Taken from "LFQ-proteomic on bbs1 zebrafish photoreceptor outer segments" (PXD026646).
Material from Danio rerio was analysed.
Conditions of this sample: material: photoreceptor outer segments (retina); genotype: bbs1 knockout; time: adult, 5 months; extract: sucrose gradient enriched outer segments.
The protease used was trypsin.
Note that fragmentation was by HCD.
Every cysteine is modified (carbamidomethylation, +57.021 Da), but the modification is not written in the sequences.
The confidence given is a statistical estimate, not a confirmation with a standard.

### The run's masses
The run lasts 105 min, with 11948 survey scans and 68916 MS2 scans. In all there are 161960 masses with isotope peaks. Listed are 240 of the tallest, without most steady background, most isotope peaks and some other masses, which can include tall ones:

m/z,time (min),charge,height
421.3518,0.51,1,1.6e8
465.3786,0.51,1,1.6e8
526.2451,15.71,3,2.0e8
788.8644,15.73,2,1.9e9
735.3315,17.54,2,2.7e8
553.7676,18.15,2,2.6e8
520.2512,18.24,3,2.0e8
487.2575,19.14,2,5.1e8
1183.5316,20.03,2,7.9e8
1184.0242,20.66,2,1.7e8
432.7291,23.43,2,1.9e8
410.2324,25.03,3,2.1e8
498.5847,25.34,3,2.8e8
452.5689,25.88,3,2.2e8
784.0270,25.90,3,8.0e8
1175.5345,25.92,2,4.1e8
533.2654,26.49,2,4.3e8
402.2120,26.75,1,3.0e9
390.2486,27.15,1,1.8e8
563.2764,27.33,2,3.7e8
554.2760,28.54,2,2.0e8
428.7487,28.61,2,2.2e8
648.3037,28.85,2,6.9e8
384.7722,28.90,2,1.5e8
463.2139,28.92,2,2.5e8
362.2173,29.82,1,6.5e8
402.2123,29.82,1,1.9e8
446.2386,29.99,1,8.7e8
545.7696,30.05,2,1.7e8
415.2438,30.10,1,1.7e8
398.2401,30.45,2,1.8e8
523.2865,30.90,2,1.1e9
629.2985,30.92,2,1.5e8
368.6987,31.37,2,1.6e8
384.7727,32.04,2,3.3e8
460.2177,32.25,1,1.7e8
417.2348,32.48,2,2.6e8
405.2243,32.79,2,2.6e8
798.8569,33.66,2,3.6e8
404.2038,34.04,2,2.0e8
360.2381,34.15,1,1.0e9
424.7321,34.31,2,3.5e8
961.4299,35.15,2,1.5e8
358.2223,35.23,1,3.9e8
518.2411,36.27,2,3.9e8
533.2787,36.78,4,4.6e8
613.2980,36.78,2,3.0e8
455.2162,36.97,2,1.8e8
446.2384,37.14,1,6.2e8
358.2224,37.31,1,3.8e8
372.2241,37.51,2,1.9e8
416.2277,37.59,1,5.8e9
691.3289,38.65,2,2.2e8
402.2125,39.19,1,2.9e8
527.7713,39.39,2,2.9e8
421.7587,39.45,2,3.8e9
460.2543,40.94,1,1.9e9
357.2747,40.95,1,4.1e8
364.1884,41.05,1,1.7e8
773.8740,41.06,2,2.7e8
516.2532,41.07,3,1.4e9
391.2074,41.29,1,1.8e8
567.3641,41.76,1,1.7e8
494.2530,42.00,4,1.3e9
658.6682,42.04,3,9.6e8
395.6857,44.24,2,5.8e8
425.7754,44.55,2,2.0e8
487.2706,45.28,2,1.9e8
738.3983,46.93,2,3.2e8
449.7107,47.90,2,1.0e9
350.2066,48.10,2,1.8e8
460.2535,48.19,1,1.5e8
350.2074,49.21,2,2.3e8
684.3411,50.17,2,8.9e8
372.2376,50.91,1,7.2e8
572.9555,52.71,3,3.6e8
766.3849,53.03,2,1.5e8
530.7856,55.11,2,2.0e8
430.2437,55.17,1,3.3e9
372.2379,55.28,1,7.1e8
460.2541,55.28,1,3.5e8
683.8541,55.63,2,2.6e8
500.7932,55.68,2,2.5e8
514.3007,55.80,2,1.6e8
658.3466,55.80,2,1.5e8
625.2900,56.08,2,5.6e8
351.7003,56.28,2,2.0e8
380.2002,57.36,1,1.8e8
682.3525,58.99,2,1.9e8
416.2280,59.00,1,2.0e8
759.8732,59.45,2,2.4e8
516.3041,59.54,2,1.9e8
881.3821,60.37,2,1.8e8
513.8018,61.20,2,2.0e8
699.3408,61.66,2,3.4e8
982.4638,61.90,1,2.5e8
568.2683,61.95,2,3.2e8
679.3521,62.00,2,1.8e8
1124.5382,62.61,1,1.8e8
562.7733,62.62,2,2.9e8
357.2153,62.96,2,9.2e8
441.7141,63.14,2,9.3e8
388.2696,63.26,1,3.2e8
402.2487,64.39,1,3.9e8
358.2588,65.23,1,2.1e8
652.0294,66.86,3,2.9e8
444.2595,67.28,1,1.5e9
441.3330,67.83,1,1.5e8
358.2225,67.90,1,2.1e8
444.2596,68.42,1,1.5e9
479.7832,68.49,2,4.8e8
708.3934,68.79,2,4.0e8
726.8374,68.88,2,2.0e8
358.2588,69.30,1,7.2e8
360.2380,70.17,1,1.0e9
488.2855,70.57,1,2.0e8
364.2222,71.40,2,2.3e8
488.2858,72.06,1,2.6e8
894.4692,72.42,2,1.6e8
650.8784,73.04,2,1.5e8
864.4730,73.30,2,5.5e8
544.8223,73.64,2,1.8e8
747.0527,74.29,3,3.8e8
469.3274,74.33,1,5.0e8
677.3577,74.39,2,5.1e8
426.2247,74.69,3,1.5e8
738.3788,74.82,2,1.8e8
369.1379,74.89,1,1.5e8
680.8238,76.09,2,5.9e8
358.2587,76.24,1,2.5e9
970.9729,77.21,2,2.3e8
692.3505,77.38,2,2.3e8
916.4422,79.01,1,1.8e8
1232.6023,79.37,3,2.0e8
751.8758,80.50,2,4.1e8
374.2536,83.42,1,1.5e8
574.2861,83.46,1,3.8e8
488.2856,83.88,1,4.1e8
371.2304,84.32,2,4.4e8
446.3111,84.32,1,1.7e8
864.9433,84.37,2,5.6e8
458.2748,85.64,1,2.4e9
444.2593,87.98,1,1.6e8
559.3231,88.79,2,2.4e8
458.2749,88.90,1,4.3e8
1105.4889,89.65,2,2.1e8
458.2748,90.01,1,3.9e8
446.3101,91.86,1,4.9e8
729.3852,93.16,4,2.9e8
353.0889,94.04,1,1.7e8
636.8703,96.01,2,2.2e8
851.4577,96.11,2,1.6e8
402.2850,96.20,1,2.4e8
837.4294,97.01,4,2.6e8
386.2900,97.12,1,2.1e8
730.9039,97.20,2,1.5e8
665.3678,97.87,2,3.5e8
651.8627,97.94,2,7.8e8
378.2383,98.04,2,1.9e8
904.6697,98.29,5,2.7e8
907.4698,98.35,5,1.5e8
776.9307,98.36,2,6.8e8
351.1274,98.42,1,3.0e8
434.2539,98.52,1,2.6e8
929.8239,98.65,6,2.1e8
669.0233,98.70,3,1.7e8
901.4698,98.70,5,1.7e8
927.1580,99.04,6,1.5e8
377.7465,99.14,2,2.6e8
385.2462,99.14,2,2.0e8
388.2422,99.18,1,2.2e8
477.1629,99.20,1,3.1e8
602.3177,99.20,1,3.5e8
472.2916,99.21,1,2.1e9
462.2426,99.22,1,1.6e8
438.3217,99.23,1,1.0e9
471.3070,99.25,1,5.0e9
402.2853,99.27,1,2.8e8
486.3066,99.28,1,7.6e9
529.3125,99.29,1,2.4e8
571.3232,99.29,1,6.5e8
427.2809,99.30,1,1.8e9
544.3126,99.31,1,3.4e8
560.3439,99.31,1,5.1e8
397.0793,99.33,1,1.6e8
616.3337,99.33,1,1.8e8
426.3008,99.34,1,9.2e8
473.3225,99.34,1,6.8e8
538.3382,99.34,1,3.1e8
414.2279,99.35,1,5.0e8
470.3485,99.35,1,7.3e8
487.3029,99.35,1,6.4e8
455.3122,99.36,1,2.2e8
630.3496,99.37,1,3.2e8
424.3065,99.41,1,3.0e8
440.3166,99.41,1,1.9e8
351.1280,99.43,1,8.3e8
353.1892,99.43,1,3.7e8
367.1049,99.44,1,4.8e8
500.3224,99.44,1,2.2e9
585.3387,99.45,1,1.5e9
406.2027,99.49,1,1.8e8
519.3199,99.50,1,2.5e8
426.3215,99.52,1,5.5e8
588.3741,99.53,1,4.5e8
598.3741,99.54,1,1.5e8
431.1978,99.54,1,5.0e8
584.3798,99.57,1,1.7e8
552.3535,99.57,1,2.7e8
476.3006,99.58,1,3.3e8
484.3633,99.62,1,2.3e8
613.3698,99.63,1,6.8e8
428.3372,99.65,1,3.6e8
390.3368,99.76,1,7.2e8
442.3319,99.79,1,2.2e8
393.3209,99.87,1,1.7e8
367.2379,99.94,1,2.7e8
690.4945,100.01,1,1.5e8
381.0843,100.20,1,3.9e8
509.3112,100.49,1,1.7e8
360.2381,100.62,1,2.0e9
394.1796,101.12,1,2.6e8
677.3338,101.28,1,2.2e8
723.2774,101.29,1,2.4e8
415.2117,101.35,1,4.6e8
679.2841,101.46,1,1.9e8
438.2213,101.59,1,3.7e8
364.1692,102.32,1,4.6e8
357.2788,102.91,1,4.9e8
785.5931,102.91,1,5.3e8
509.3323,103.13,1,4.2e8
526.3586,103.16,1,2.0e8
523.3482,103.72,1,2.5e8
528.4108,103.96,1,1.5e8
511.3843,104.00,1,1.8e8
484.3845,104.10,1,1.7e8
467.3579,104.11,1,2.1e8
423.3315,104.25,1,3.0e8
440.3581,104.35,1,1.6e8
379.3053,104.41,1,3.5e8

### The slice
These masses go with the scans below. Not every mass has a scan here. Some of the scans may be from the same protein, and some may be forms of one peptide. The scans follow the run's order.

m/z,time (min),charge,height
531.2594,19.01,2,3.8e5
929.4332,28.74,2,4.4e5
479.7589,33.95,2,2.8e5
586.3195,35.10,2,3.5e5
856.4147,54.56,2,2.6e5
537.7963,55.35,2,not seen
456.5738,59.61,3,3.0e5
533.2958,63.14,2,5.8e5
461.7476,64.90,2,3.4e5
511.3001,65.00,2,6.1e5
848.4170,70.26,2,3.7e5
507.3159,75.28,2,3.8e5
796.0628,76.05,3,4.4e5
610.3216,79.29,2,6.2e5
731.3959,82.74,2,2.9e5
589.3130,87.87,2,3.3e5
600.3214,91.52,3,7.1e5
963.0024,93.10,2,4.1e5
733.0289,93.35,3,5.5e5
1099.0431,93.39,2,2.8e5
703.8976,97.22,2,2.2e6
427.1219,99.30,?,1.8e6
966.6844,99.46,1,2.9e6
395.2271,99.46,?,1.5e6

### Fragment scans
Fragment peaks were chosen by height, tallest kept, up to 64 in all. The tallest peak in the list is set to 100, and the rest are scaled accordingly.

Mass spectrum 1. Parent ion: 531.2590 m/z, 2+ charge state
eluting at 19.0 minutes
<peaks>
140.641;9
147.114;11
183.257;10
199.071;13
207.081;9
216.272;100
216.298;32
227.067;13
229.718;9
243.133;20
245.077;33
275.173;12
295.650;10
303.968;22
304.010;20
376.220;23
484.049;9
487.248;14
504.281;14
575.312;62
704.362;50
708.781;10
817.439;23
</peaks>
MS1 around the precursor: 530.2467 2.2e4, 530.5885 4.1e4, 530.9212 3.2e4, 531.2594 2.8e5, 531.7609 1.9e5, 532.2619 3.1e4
Marked peaks: 147.114 (y1+ +K), 275.173 (y2+ +Q), 376.220 (y3+ +T), 504.281 (y4+ +Q), 575.312 (y5+ +A), 704.362 (y6+ +E), 817.439 (y7+ +L), 245.077 (b2+ +ED), 487.248 (y4-NH3+), 227.067 (b2-H2O+), 243.133 (int. LE)
Suggested sequence: EDLEAQTQK
Confidence in the match: high
Not ruled out: n/a
From: Reduced folate transporter (slc19a1, A0AC58JUG7)

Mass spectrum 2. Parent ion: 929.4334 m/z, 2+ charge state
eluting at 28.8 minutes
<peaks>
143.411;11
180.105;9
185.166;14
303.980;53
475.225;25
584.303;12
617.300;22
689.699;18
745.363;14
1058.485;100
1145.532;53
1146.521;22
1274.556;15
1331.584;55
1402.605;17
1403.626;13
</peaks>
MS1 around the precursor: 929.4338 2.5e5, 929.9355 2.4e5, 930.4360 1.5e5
Marked peaks: 475.225 (y4+), 617.300 (y6+ +AA), 745.363 (y7+ +Q), 1058.485 (y10+ +PES), 1145.532 (y11+ +S), 1274.556 (y12+ +E), 1331.584 (y13+ +G), 1402.605 (y14+ +A), 584.303 (b6+), 185.166 (a2+)
Suggested sequence: VLDQAGESPESQAAGNER
Confidence in the match: fairly high
Not ruled out: n/a
From: Secretogranin-2b (scg2b, A0JMK6)

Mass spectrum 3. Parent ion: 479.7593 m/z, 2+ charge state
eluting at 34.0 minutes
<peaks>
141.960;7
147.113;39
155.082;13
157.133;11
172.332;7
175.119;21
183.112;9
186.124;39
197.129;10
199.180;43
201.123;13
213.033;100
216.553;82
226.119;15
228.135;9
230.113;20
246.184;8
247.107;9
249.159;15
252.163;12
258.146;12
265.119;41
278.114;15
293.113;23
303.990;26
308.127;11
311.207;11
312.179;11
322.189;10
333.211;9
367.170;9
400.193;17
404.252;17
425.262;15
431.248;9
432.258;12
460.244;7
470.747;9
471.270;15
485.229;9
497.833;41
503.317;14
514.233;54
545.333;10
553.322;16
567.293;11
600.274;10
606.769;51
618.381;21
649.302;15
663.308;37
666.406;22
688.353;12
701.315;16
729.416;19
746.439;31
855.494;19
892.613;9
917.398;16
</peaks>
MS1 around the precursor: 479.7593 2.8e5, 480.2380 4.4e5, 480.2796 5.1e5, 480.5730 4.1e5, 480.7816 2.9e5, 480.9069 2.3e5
Marked peaks: 175.119 (y1+ +R), 312.179 (y2+ +H), 425.262 (y3+ +L), 553.322 (y4+ +Q), 666.406 (y5+ +L), 293.113 (b2+ +EY), 265.119 (a2+)
Suggested sequence: EYLQLHR
Confidence in the match: fairly high
Not ruled out: n/a
From: von Willebrand factor A domain-containing protein 8 (vwa8, B0R0T1)

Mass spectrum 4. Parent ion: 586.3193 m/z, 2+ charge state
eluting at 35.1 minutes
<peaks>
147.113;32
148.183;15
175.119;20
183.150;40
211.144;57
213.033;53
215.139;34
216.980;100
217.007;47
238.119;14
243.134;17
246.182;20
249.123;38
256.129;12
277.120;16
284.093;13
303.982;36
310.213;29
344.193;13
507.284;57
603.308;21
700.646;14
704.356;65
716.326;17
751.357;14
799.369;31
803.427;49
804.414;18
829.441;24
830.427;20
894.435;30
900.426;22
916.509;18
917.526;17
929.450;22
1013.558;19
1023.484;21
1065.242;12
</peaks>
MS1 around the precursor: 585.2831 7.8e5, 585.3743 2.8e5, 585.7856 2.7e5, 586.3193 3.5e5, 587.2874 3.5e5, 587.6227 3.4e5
Marked peaks: 147.113 (y1+ +K), 603.308 (y6+), 704.356 (y7+ +T), 803.427 (y8+ +V), 916.509 (y9+ +L), 1013.558 (y10+ +P), 507.284 (y10++), 256.129 (b3+ +ASP), 238.119 (b3-H2O+), 310.213 (int. PLV)
Suggested sequence: ASPLVTAAQEGK
Confidence in the match: high
Not ruled out: n/a
From: von Willebrand factor A domain-containing protein 8 (vwa8, B0R0T1)

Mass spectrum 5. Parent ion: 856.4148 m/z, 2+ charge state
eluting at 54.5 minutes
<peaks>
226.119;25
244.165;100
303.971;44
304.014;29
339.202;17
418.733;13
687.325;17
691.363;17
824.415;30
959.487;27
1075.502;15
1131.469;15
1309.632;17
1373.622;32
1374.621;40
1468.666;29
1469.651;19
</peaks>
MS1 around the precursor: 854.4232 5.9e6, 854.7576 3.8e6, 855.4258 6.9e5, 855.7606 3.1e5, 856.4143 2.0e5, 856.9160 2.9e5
Marked peaks: 244.165 (y2+ +PK), 959.487 (y9+), 1373.622 (y13+), 687.325 (y13++), 339.202 (b3+ +LPQ), 1468.666 (b14+), 1309.632 (y13-CH4SO+), 824.415 (precursor-CH4SO++), 226.119 (int. PQ), 1374.621 (y13+ 13C)
Suggested sequence: LPQPSDDPVSLM(+15.99)GDPK
Confidence in the match: low
Not ruled out: n/a
From: Glutathione peroxidase (gpx1a, A0A8M1N370), if the peptide is right

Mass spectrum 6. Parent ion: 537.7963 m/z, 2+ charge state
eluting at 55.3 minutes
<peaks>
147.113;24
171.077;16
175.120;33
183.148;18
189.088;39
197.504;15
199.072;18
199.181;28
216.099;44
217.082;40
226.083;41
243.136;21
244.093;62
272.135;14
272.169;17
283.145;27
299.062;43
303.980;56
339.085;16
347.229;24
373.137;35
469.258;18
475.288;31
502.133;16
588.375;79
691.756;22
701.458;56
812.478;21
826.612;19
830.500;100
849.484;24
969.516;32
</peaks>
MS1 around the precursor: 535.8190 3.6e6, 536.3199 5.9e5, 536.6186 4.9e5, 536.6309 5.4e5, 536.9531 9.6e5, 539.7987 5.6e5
Marked peaks: 147.113 (y1+ +K), 347.229 (y3+ +SL), 475.288 (y4+ +Q), 588.375 (y5+ +L), 701.458 (y6+ +I), 830.500 (y7+ +E), 244.093 (b2+ +NE), 373.137 (b3+ +E), 226.083 (b2-H2O+), 216.099 (a2+), 243.136 (int. EI)
Suggested sequence: NEEILQSLK selected as M+1
Confidence in the match: high
Not ruled out: n/a
From: Glutathione peroxidase (gpx1a, A0A8M1N370)

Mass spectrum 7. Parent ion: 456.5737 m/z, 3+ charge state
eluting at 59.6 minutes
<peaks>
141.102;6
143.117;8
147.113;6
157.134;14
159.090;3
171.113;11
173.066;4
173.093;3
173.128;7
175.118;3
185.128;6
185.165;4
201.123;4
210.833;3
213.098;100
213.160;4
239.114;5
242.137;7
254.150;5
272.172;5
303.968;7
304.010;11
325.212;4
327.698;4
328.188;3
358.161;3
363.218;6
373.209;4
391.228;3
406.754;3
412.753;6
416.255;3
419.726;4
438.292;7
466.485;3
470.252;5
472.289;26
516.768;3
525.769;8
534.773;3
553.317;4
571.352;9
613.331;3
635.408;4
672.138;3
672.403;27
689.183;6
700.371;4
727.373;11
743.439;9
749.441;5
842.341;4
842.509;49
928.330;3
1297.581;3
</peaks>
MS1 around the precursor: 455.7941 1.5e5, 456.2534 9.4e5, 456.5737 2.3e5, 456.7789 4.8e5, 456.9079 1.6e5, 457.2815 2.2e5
Marked peaks: 175.118 (y1+ +R), 416.255 (y3+ +LQ), 553.317 (y4+ +H), 419.726 (y7++ +GLD), 470.252 (y8++ +T), 534.773 (y9++ +E), 525.769 (y9-H2O++), 272.172 (a2+), 159.090 (immonium W)
Suggested sequence: LWETGLDHLQR
Confidence in the match: fairly high
Not ruled out: n/a
From: von Willebrand factor A domain-containing protein 8 (vwa8, B0R0T1)

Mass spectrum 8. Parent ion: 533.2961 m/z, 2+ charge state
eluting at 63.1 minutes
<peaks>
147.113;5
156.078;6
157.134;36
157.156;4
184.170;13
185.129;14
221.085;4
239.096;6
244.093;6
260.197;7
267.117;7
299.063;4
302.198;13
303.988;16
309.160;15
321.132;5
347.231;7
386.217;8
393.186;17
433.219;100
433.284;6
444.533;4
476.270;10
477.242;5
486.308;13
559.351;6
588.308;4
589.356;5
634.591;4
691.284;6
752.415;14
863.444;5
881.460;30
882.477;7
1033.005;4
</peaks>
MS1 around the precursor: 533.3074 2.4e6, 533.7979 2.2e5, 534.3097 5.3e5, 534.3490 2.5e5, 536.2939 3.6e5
Marked peaks: 147.113 (y1+ +K), 260.197 (y2+ +L), 347.231 (y3+ +S), 476.270 (y4+ +E), 589.356 (y5+ +I), 752.415 (y6+ +Y), 881.460 (y7+ +E), 185.129 (b2+ +AL), 477.242 (b4+ +EY), 863.444 (y7-H2O+), 157.134 (a2+)
Suggested sequence: ALEYIESLK
Confidence in the match: high
Not ruled out: n/a
From: Secretogranin-2b (scg2b, A0JMK6)

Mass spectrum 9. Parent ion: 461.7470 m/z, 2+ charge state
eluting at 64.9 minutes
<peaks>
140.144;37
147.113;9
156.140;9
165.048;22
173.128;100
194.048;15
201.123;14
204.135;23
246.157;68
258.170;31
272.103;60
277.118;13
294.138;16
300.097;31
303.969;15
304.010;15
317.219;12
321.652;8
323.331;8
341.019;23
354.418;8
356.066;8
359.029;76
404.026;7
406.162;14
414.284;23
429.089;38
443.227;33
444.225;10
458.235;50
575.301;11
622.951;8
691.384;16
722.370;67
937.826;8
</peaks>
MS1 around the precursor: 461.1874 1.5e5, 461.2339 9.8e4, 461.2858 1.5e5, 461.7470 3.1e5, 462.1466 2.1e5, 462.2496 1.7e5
Marked peaks: 147.113 (y1+ +K), 204.135 (y2+ +G), 317.219 (y3+ +L), 575.301 (y5+ +EE), 722.370 (y6+ +F), 201.123 (b2+ +SI), 173.128 (a2+), 406.162 (int. FEE)
Suggested sequence: SIFEELGK
Confidence in the match: high
Not ruled out: n/a
From: Secretogranin-2b (scg2b, A0JMK6)

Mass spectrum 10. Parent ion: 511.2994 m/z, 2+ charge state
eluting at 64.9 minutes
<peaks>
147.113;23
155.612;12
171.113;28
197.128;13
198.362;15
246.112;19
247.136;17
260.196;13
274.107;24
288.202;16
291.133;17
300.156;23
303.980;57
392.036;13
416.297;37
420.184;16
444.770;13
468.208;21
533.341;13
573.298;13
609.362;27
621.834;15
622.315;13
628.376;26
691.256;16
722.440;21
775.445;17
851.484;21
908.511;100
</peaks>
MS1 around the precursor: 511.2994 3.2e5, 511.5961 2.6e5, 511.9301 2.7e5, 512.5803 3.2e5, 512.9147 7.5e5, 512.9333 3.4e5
Marked peaks: 147.113 (y1+ +K), 260.196 (y2+ +L), 609.362 (y5+ +SYV), 722.440 (y6+ +I), 851.484 (y7+ +E), 908.511 (y8+ +G), 171.113 (b2+ +IG), 300.156 (b3+ +E)
Suggested sequence: IGEISYVLK
Confidence in the match: high
Not ruled out: n/a
From: von Willebrand factor A domain-containing protein 8 (vwa8, B0R0T1)

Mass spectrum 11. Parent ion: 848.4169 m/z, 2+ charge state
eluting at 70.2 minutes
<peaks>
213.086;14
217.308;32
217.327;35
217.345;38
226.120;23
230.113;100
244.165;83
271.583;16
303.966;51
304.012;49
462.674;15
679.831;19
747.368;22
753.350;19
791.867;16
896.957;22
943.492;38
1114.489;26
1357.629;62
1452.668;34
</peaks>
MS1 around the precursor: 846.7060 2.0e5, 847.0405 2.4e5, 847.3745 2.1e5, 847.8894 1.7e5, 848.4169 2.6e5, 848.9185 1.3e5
Marked peaks: 244.165 (y2+ +PK), 747.368 (y7+), 943.492 (y9+ +PV), 1357.629 (y13+), 791.867 (y15++ +PQ), 1452.668 (b14+)
Suggested sequence: LPQPSDDPVSLMGDPK
Confidence in the match: fairly high
Not ruled out: n/a
From: Glutathione peroxidase (gpx1a, A0A8M1N370)

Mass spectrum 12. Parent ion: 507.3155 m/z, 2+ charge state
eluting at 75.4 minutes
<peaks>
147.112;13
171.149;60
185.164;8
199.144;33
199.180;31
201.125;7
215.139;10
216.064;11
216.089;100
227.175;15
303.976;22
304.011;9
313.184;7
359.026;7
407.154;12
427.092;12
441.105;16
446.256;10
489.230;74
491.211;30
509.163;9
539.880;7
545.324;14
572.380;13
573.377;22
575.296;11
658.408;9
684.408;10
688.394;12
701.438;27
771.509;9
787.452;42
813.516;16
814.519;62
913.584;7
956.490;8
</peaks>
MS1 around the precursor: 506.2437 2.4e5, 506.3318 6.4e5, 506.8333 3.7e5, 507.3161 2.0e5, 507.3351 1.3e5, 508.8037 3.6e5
Marked peaks: 147.112 (y1+ +K), 446.256 (y4+ +GLE), 575.296 (y5+ +E), 688.394 (y6+ +L), 787.452 (y7+ +V), 227.175 (b2+ +IL), 199.180 (a2+)
Suggested sequence: ILVLEGLEK
Confidence in the match: fairly high
Not ruled out: n/a
From: von Willebrand factor A domain-containing protein 8 (vwa8, B0R0T1)

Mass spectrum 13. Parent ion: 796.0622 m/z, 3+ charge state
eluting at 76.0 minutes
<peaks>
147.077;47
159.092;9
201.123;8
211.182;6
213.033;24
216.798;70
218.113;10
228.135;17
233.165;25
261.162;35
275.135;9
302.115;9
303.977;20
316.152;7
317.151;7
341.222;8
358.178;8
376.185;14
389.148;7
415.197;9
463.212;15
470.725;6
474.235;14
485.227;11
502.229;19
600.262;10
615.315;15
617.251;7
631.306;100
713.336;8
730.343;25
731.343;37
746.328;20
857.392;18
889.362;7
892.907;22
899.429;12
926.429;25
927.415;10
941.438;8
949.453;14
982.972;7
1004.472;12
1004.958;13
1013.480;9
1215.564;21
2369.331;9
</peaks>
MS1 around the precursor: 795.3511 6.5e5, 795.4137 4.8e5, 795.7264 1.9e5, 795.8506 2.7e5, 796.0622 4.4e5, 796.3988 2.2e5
Marked peaks: 415.197 (y7++), 926.429 (y8+ +P), 857.392 (y15++), 892.907 (y16++ +A), 949.453 (y17++ +L), 1013.480 (y18++ +Q), 261.162 (b2+ +FL), 1004.472 (y18-H2O++), 1004.958 (y18-NH3++), 233.165 (a2+), 341.222 (int. LVQ)
Suggested sequence: FLVQLASLQDENTPTHEDATR selected as M+1
Confidence in the match: fairly high
Not ruled out: n/a
From: Secretogranin-2b (scg2b, A0JMK6)

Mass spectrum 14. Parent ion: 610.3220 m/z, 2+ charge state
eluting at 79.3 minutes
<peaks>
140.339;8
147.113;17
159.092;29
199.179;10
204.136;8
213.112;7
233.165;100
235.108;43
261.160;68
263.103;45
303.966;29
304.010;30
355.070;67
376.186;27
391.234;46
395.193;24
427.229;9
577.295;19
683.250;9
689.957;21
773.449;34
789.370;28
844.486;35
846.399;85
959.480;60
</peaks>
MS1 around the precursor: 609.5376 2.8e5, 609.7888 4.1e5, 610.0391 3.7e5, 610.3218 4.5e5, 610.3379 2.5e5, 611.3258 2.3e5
Marked peaks: 147.113 (y1+ +K), 391.234 (y3+ +PF), 577.295 (y5+ +GE), 789.370 (y7+ +PD), 395.193 (y7++), 846.399 (y8+ +G), 959.480 (y9+ +I), 261.160 (b2+ +FL), 233.165 (a2+)
Suggested sequence: FLIGPDGEPFK
Confidence in the match: high
Not ruled out: n/a
From: Glutathione peroxidase (gpx1a, A0A8M1N370)

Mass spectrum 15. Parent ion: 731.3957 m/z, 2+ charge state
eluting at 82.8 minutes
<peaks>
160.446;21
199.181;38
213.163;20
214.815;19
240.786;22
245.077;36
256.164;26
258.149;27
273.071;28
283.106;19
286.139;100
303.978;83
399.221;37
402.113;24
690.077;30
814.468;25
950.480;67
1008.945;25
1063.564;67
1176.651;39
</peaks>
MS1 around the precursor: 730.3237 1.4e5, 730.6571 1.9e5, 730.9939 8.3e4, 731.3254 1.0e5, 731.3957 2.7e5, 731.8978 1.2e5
Marked peaks: 950.480 (y8+), 1063.564 (y9+ +I), 1176.651 (y10+ +I), 286.139 (b3+ +DGI), 399.221 (b4+ +I), 245.077 (int. ED)
Suggested sequence: DGIIIYEDSPLVK
Confidence in the match: fairly high
Not ruled out: n/a
From: von Willebrand factor A domain-containing protein 8 (vwa8, B0R0T1)

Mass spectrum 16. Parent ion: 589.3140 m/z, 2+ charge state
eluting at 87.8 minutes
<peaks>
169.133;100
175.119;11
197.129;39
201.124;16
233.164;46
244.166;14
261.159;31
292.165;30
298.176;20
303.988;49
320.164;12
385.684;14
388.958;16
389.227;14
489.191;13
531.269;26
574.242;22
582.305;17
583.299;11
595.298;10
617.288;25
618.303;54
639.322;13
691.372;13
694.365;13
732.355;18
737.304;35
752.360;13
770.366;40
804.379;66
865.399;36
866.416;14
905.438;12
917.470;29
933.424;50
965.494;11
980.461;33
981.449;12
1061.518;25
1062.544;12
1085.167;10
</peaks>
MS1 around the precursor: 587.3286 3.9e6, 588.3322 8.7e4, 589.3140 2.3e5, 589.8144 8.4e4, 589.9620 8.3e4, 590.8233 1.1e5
Marked peaks: 175.119 (y1+ +R), 531.269 (y4+ +PVC), 618.303 (y5+ +S), 804.379 (y6+ +W), 917.470 (y7+ +I), 261.159 (b2+ +FI), 233.164 (a2+)
Suggested sequence: FIIWSPVCR
Confidence in the match: high
Not ruled out: n/a
From: Glutathione peroxidase (gpx1a, A0A8M1N370)

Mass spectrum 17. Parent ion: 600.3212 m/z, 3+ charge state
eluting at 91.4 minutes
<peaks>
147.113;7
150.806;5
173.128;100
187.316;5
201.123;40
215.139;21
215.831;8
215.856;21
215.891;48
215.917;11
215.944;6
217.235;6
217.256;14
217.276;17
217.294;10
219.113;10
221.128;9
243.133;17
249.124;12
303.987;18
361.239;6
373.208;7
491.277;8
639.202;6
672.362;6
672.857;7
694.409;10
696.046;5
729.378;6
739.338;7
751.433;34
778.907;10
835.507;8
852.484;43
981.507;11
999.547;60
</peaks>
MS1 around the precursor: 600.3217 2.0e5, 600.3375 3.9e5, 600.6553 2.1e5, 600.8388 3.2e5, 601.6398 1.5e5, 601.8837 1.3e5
Marked peaks: 147.113 (y1+ +K), 835.507 (y7+), 672.362 (y12++), 729.378 (y13++ +N), 778.907 (y14++ +V), 243.133 (b2+ +LE), 215.139 (a2+), 672.857 (y12++ 13C)
Suggested sequence: LEVNGENAHPLFAFLK
Confidence in the match: fairly high
Not ruled out: n/a
From: Glutathione peroxidase (gpx1a, A0A8M1N370)
Probable co-eluting peptide: SIFTGFSVTIK, charge 2, m/z 600.34; its peaks: 201.123 (b2+), 694.409 (y6+), 751.433 (y7+), 852.484 (y8+), 999.547 (y9+)

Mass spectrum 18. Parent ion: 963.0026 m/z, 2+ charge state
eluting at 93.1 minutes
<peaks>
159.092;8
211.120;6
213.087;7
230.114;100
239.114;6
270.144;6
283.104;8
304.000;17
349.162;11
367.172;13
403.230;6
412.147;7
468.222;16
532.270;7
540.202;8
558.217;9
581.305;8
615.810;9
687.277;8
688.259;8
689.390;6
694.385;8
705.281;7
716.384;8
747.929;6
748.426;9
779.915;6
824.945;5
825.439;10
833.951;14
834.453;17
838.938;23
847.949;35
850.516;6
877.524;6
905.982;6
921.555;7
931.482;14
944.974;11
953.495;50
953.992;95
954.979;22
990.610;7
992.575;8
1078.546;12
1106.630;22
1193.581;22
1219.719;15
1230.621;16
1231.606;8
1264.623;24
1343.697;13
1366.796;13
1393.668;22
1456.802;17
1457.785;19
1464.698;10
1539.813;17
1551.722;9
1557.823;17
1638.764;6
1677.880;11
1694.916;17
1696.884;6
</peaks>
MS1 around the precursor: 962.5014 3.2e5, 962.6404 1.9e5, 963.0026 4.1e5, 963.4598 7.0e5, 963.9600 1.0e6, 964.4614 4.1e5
Marked peaks: none made
Suggested sequence: no peptide assigned

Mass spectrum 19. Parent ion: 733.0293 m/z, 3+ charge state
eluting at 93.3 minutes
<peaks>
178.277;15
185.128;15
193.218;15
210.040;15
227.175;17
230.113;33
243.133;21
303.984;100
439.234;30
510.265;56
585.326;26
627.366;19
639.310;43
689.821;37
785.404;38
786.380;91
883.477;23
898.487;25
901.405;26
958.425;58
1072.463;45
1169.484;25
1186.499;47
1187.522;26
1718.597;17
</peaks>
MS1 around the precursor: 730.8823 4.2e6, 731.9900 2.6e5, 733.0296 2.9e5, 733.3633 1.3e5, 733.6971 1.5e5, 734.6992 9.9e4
Marked peaks: 439.234 (y3+ +YTR), 510.265 (y4+ +A), 639.310 (y5+ +E), 786.380 (y6+ +F), 901.405 (y7+ +D), 958.425 (y8+ +G), 1072.463 (y9+ +N), 1186.499 (y10+ +N), 585.326 (b5+), 898.487 (b8+ +IEA), 1169.484 (y10-NH3+), 185.128 (int. AI), 227.175 (int. LI), 243.133 (int. IE)
Suggested sequence: ITEQLIEAINNGDFEAYTR
Confidence in the match: high
Not ruled out: n/a
From: calcium/calmodulin-dependent protein kinase (camk2g2, A0A8M2B3P7)

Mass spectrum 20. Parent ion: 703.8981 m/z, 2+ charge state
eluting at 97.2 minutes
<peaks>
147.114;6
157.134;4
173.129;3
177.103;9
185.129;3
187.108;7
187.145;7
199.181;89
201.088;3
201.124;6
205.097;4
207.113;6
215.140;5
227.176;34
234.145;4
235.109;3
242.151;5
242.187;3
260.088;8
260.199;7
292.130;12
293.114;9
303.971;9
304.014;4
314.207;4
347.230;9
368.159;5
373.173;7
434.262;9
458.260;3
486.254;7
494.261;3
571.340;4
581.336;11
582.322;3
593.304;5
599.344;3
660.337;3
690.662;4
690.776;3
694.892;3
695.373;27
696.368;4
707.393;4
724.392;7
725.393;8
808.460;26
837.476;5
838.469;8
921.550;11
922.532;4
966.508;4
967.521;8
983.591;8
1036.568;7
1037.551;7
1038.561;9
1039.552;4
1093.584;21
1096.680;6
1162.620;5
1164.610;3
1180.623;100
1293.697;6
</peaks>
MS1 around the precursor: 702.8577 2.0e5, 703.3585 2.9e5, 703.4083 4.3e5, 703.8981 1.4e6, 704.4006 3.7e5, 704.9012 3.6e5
Marked peaks: 147.114 (y1+ +K), 260.199 (y2+ +L), 347.230 (y3+ +S), 434.262 (y4+ +S), 581.336 (y5+ +F), 695.373 (y6+ +N), 808.460 (y7+ +L), 921.550 (y8+ +L), 1036.568 (y9+ +D), 1093.584 (y10+ +G), 1180.623 (y11+ +S), 1293.697 (y12+ +L), 227.176 (b2+ +LL), 314.207 (b3+ +S), 486.254 (b5+ +GD), 599.344 (b6+ +L), 242.187 (y2-H2O+), 1162.620 (y11-H2O+), 199.181 (a2+), 458.260 (a5+), 694.892 (precursor-H2O++), 173.129 (int. LS-CO), 201.124 (int. LS), 207.113 (int. FS-CO), 235.109 (int. FS), 260.088 (int. SGD), 373.173 (int. LSGD)
Suggested sequence: LLSGDLLNFSSLK
Confidence in the match: high
Not ruled out: n/a
From: Glutathione peroxidase (gpx1a, A0A8M1N370)

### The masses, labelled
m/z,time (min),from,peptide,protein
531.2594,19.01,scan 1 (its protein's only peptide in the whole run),EDLEAQTQK,slc19a1 (rests on one peptide)
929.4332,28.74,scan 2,VLDQAGESPESQAAGNER,scg2b
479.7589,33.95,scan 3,EYLQLHR,vwa8
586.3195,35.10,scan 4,ASPLVTAAQEGK,vwa8
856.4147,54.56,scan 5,LPQPSDDPVSLM(+15.99)GDPK (uncertain),"gpx1a, if the peptide is right"
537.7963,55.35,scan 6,NEEILQSLK selected as M+1,gpx1a
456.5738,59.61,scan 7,LWETGLDHLQR,vwa8
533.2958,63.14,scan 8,ALEYIESLK,scg2b
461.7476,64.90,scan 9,SIFEELGK,scg2b
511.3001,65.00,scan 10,IGEISYVLK,vwa8
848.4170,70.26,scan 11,LPQPSDDPVSLMGDPK,gpx1a
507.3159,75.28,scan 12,ILVLEGLEK,vwa8
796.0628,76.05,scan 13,FLVQLASLQDENTPTHEDATR selected as M+1,scg2b
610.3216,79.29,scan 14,FLIGPDGEPFK,gpx1a
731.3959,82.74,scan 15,DGIIIYEDSPLVK,vwa8
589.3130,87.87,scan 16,FIIWSPVCR,gpx1a
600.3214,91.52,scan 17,LEVNGENAHPLFAFLK,gpx1a
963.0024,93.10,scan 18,unassigned,-
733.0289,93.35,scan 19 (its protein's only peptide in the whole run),ITEQLIEAINNGDFEAYTR,camk2g2 (rests on one peptide)
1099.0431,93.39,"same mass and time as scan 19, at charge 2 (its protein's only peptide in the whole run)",ITEQLIEAINNGDFEAYTR,camk2g2 (rests on one peptide)
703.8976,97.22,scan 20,LLSGDLLNFSSLK,gpx1a
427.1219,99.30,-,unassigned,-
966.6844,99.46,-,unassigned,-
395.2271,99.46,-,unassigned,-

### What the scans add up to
- Scans 2, 8, 9 and 13: 4 peptides of Secretogranin-2b (scg2b, A0JMK6). These scans cover residues 54-62, 83-103, 119-136 and 199-206 of its 583 residues.
- Scans 3, 4, 7, 10, 12 and 15: 6 peptides of von Willebrand factor A domain-containing protein 8 (vwa8, B0R0T1). These scans cover residues 52-60, 164-172, 490-501, 794-800, 815-827 and 1500-1510 of its 1896 residues.
- Scans 6, 11, 14, 16, 17 and 20: 6 peptides of Glutathione peroxidase (gpx1a, A0A8M1N370). These scans cover residues 15-27, 80-88, 106-121, 124-148 and 158-168 of its 191 residues. Scan 5 may belong here too.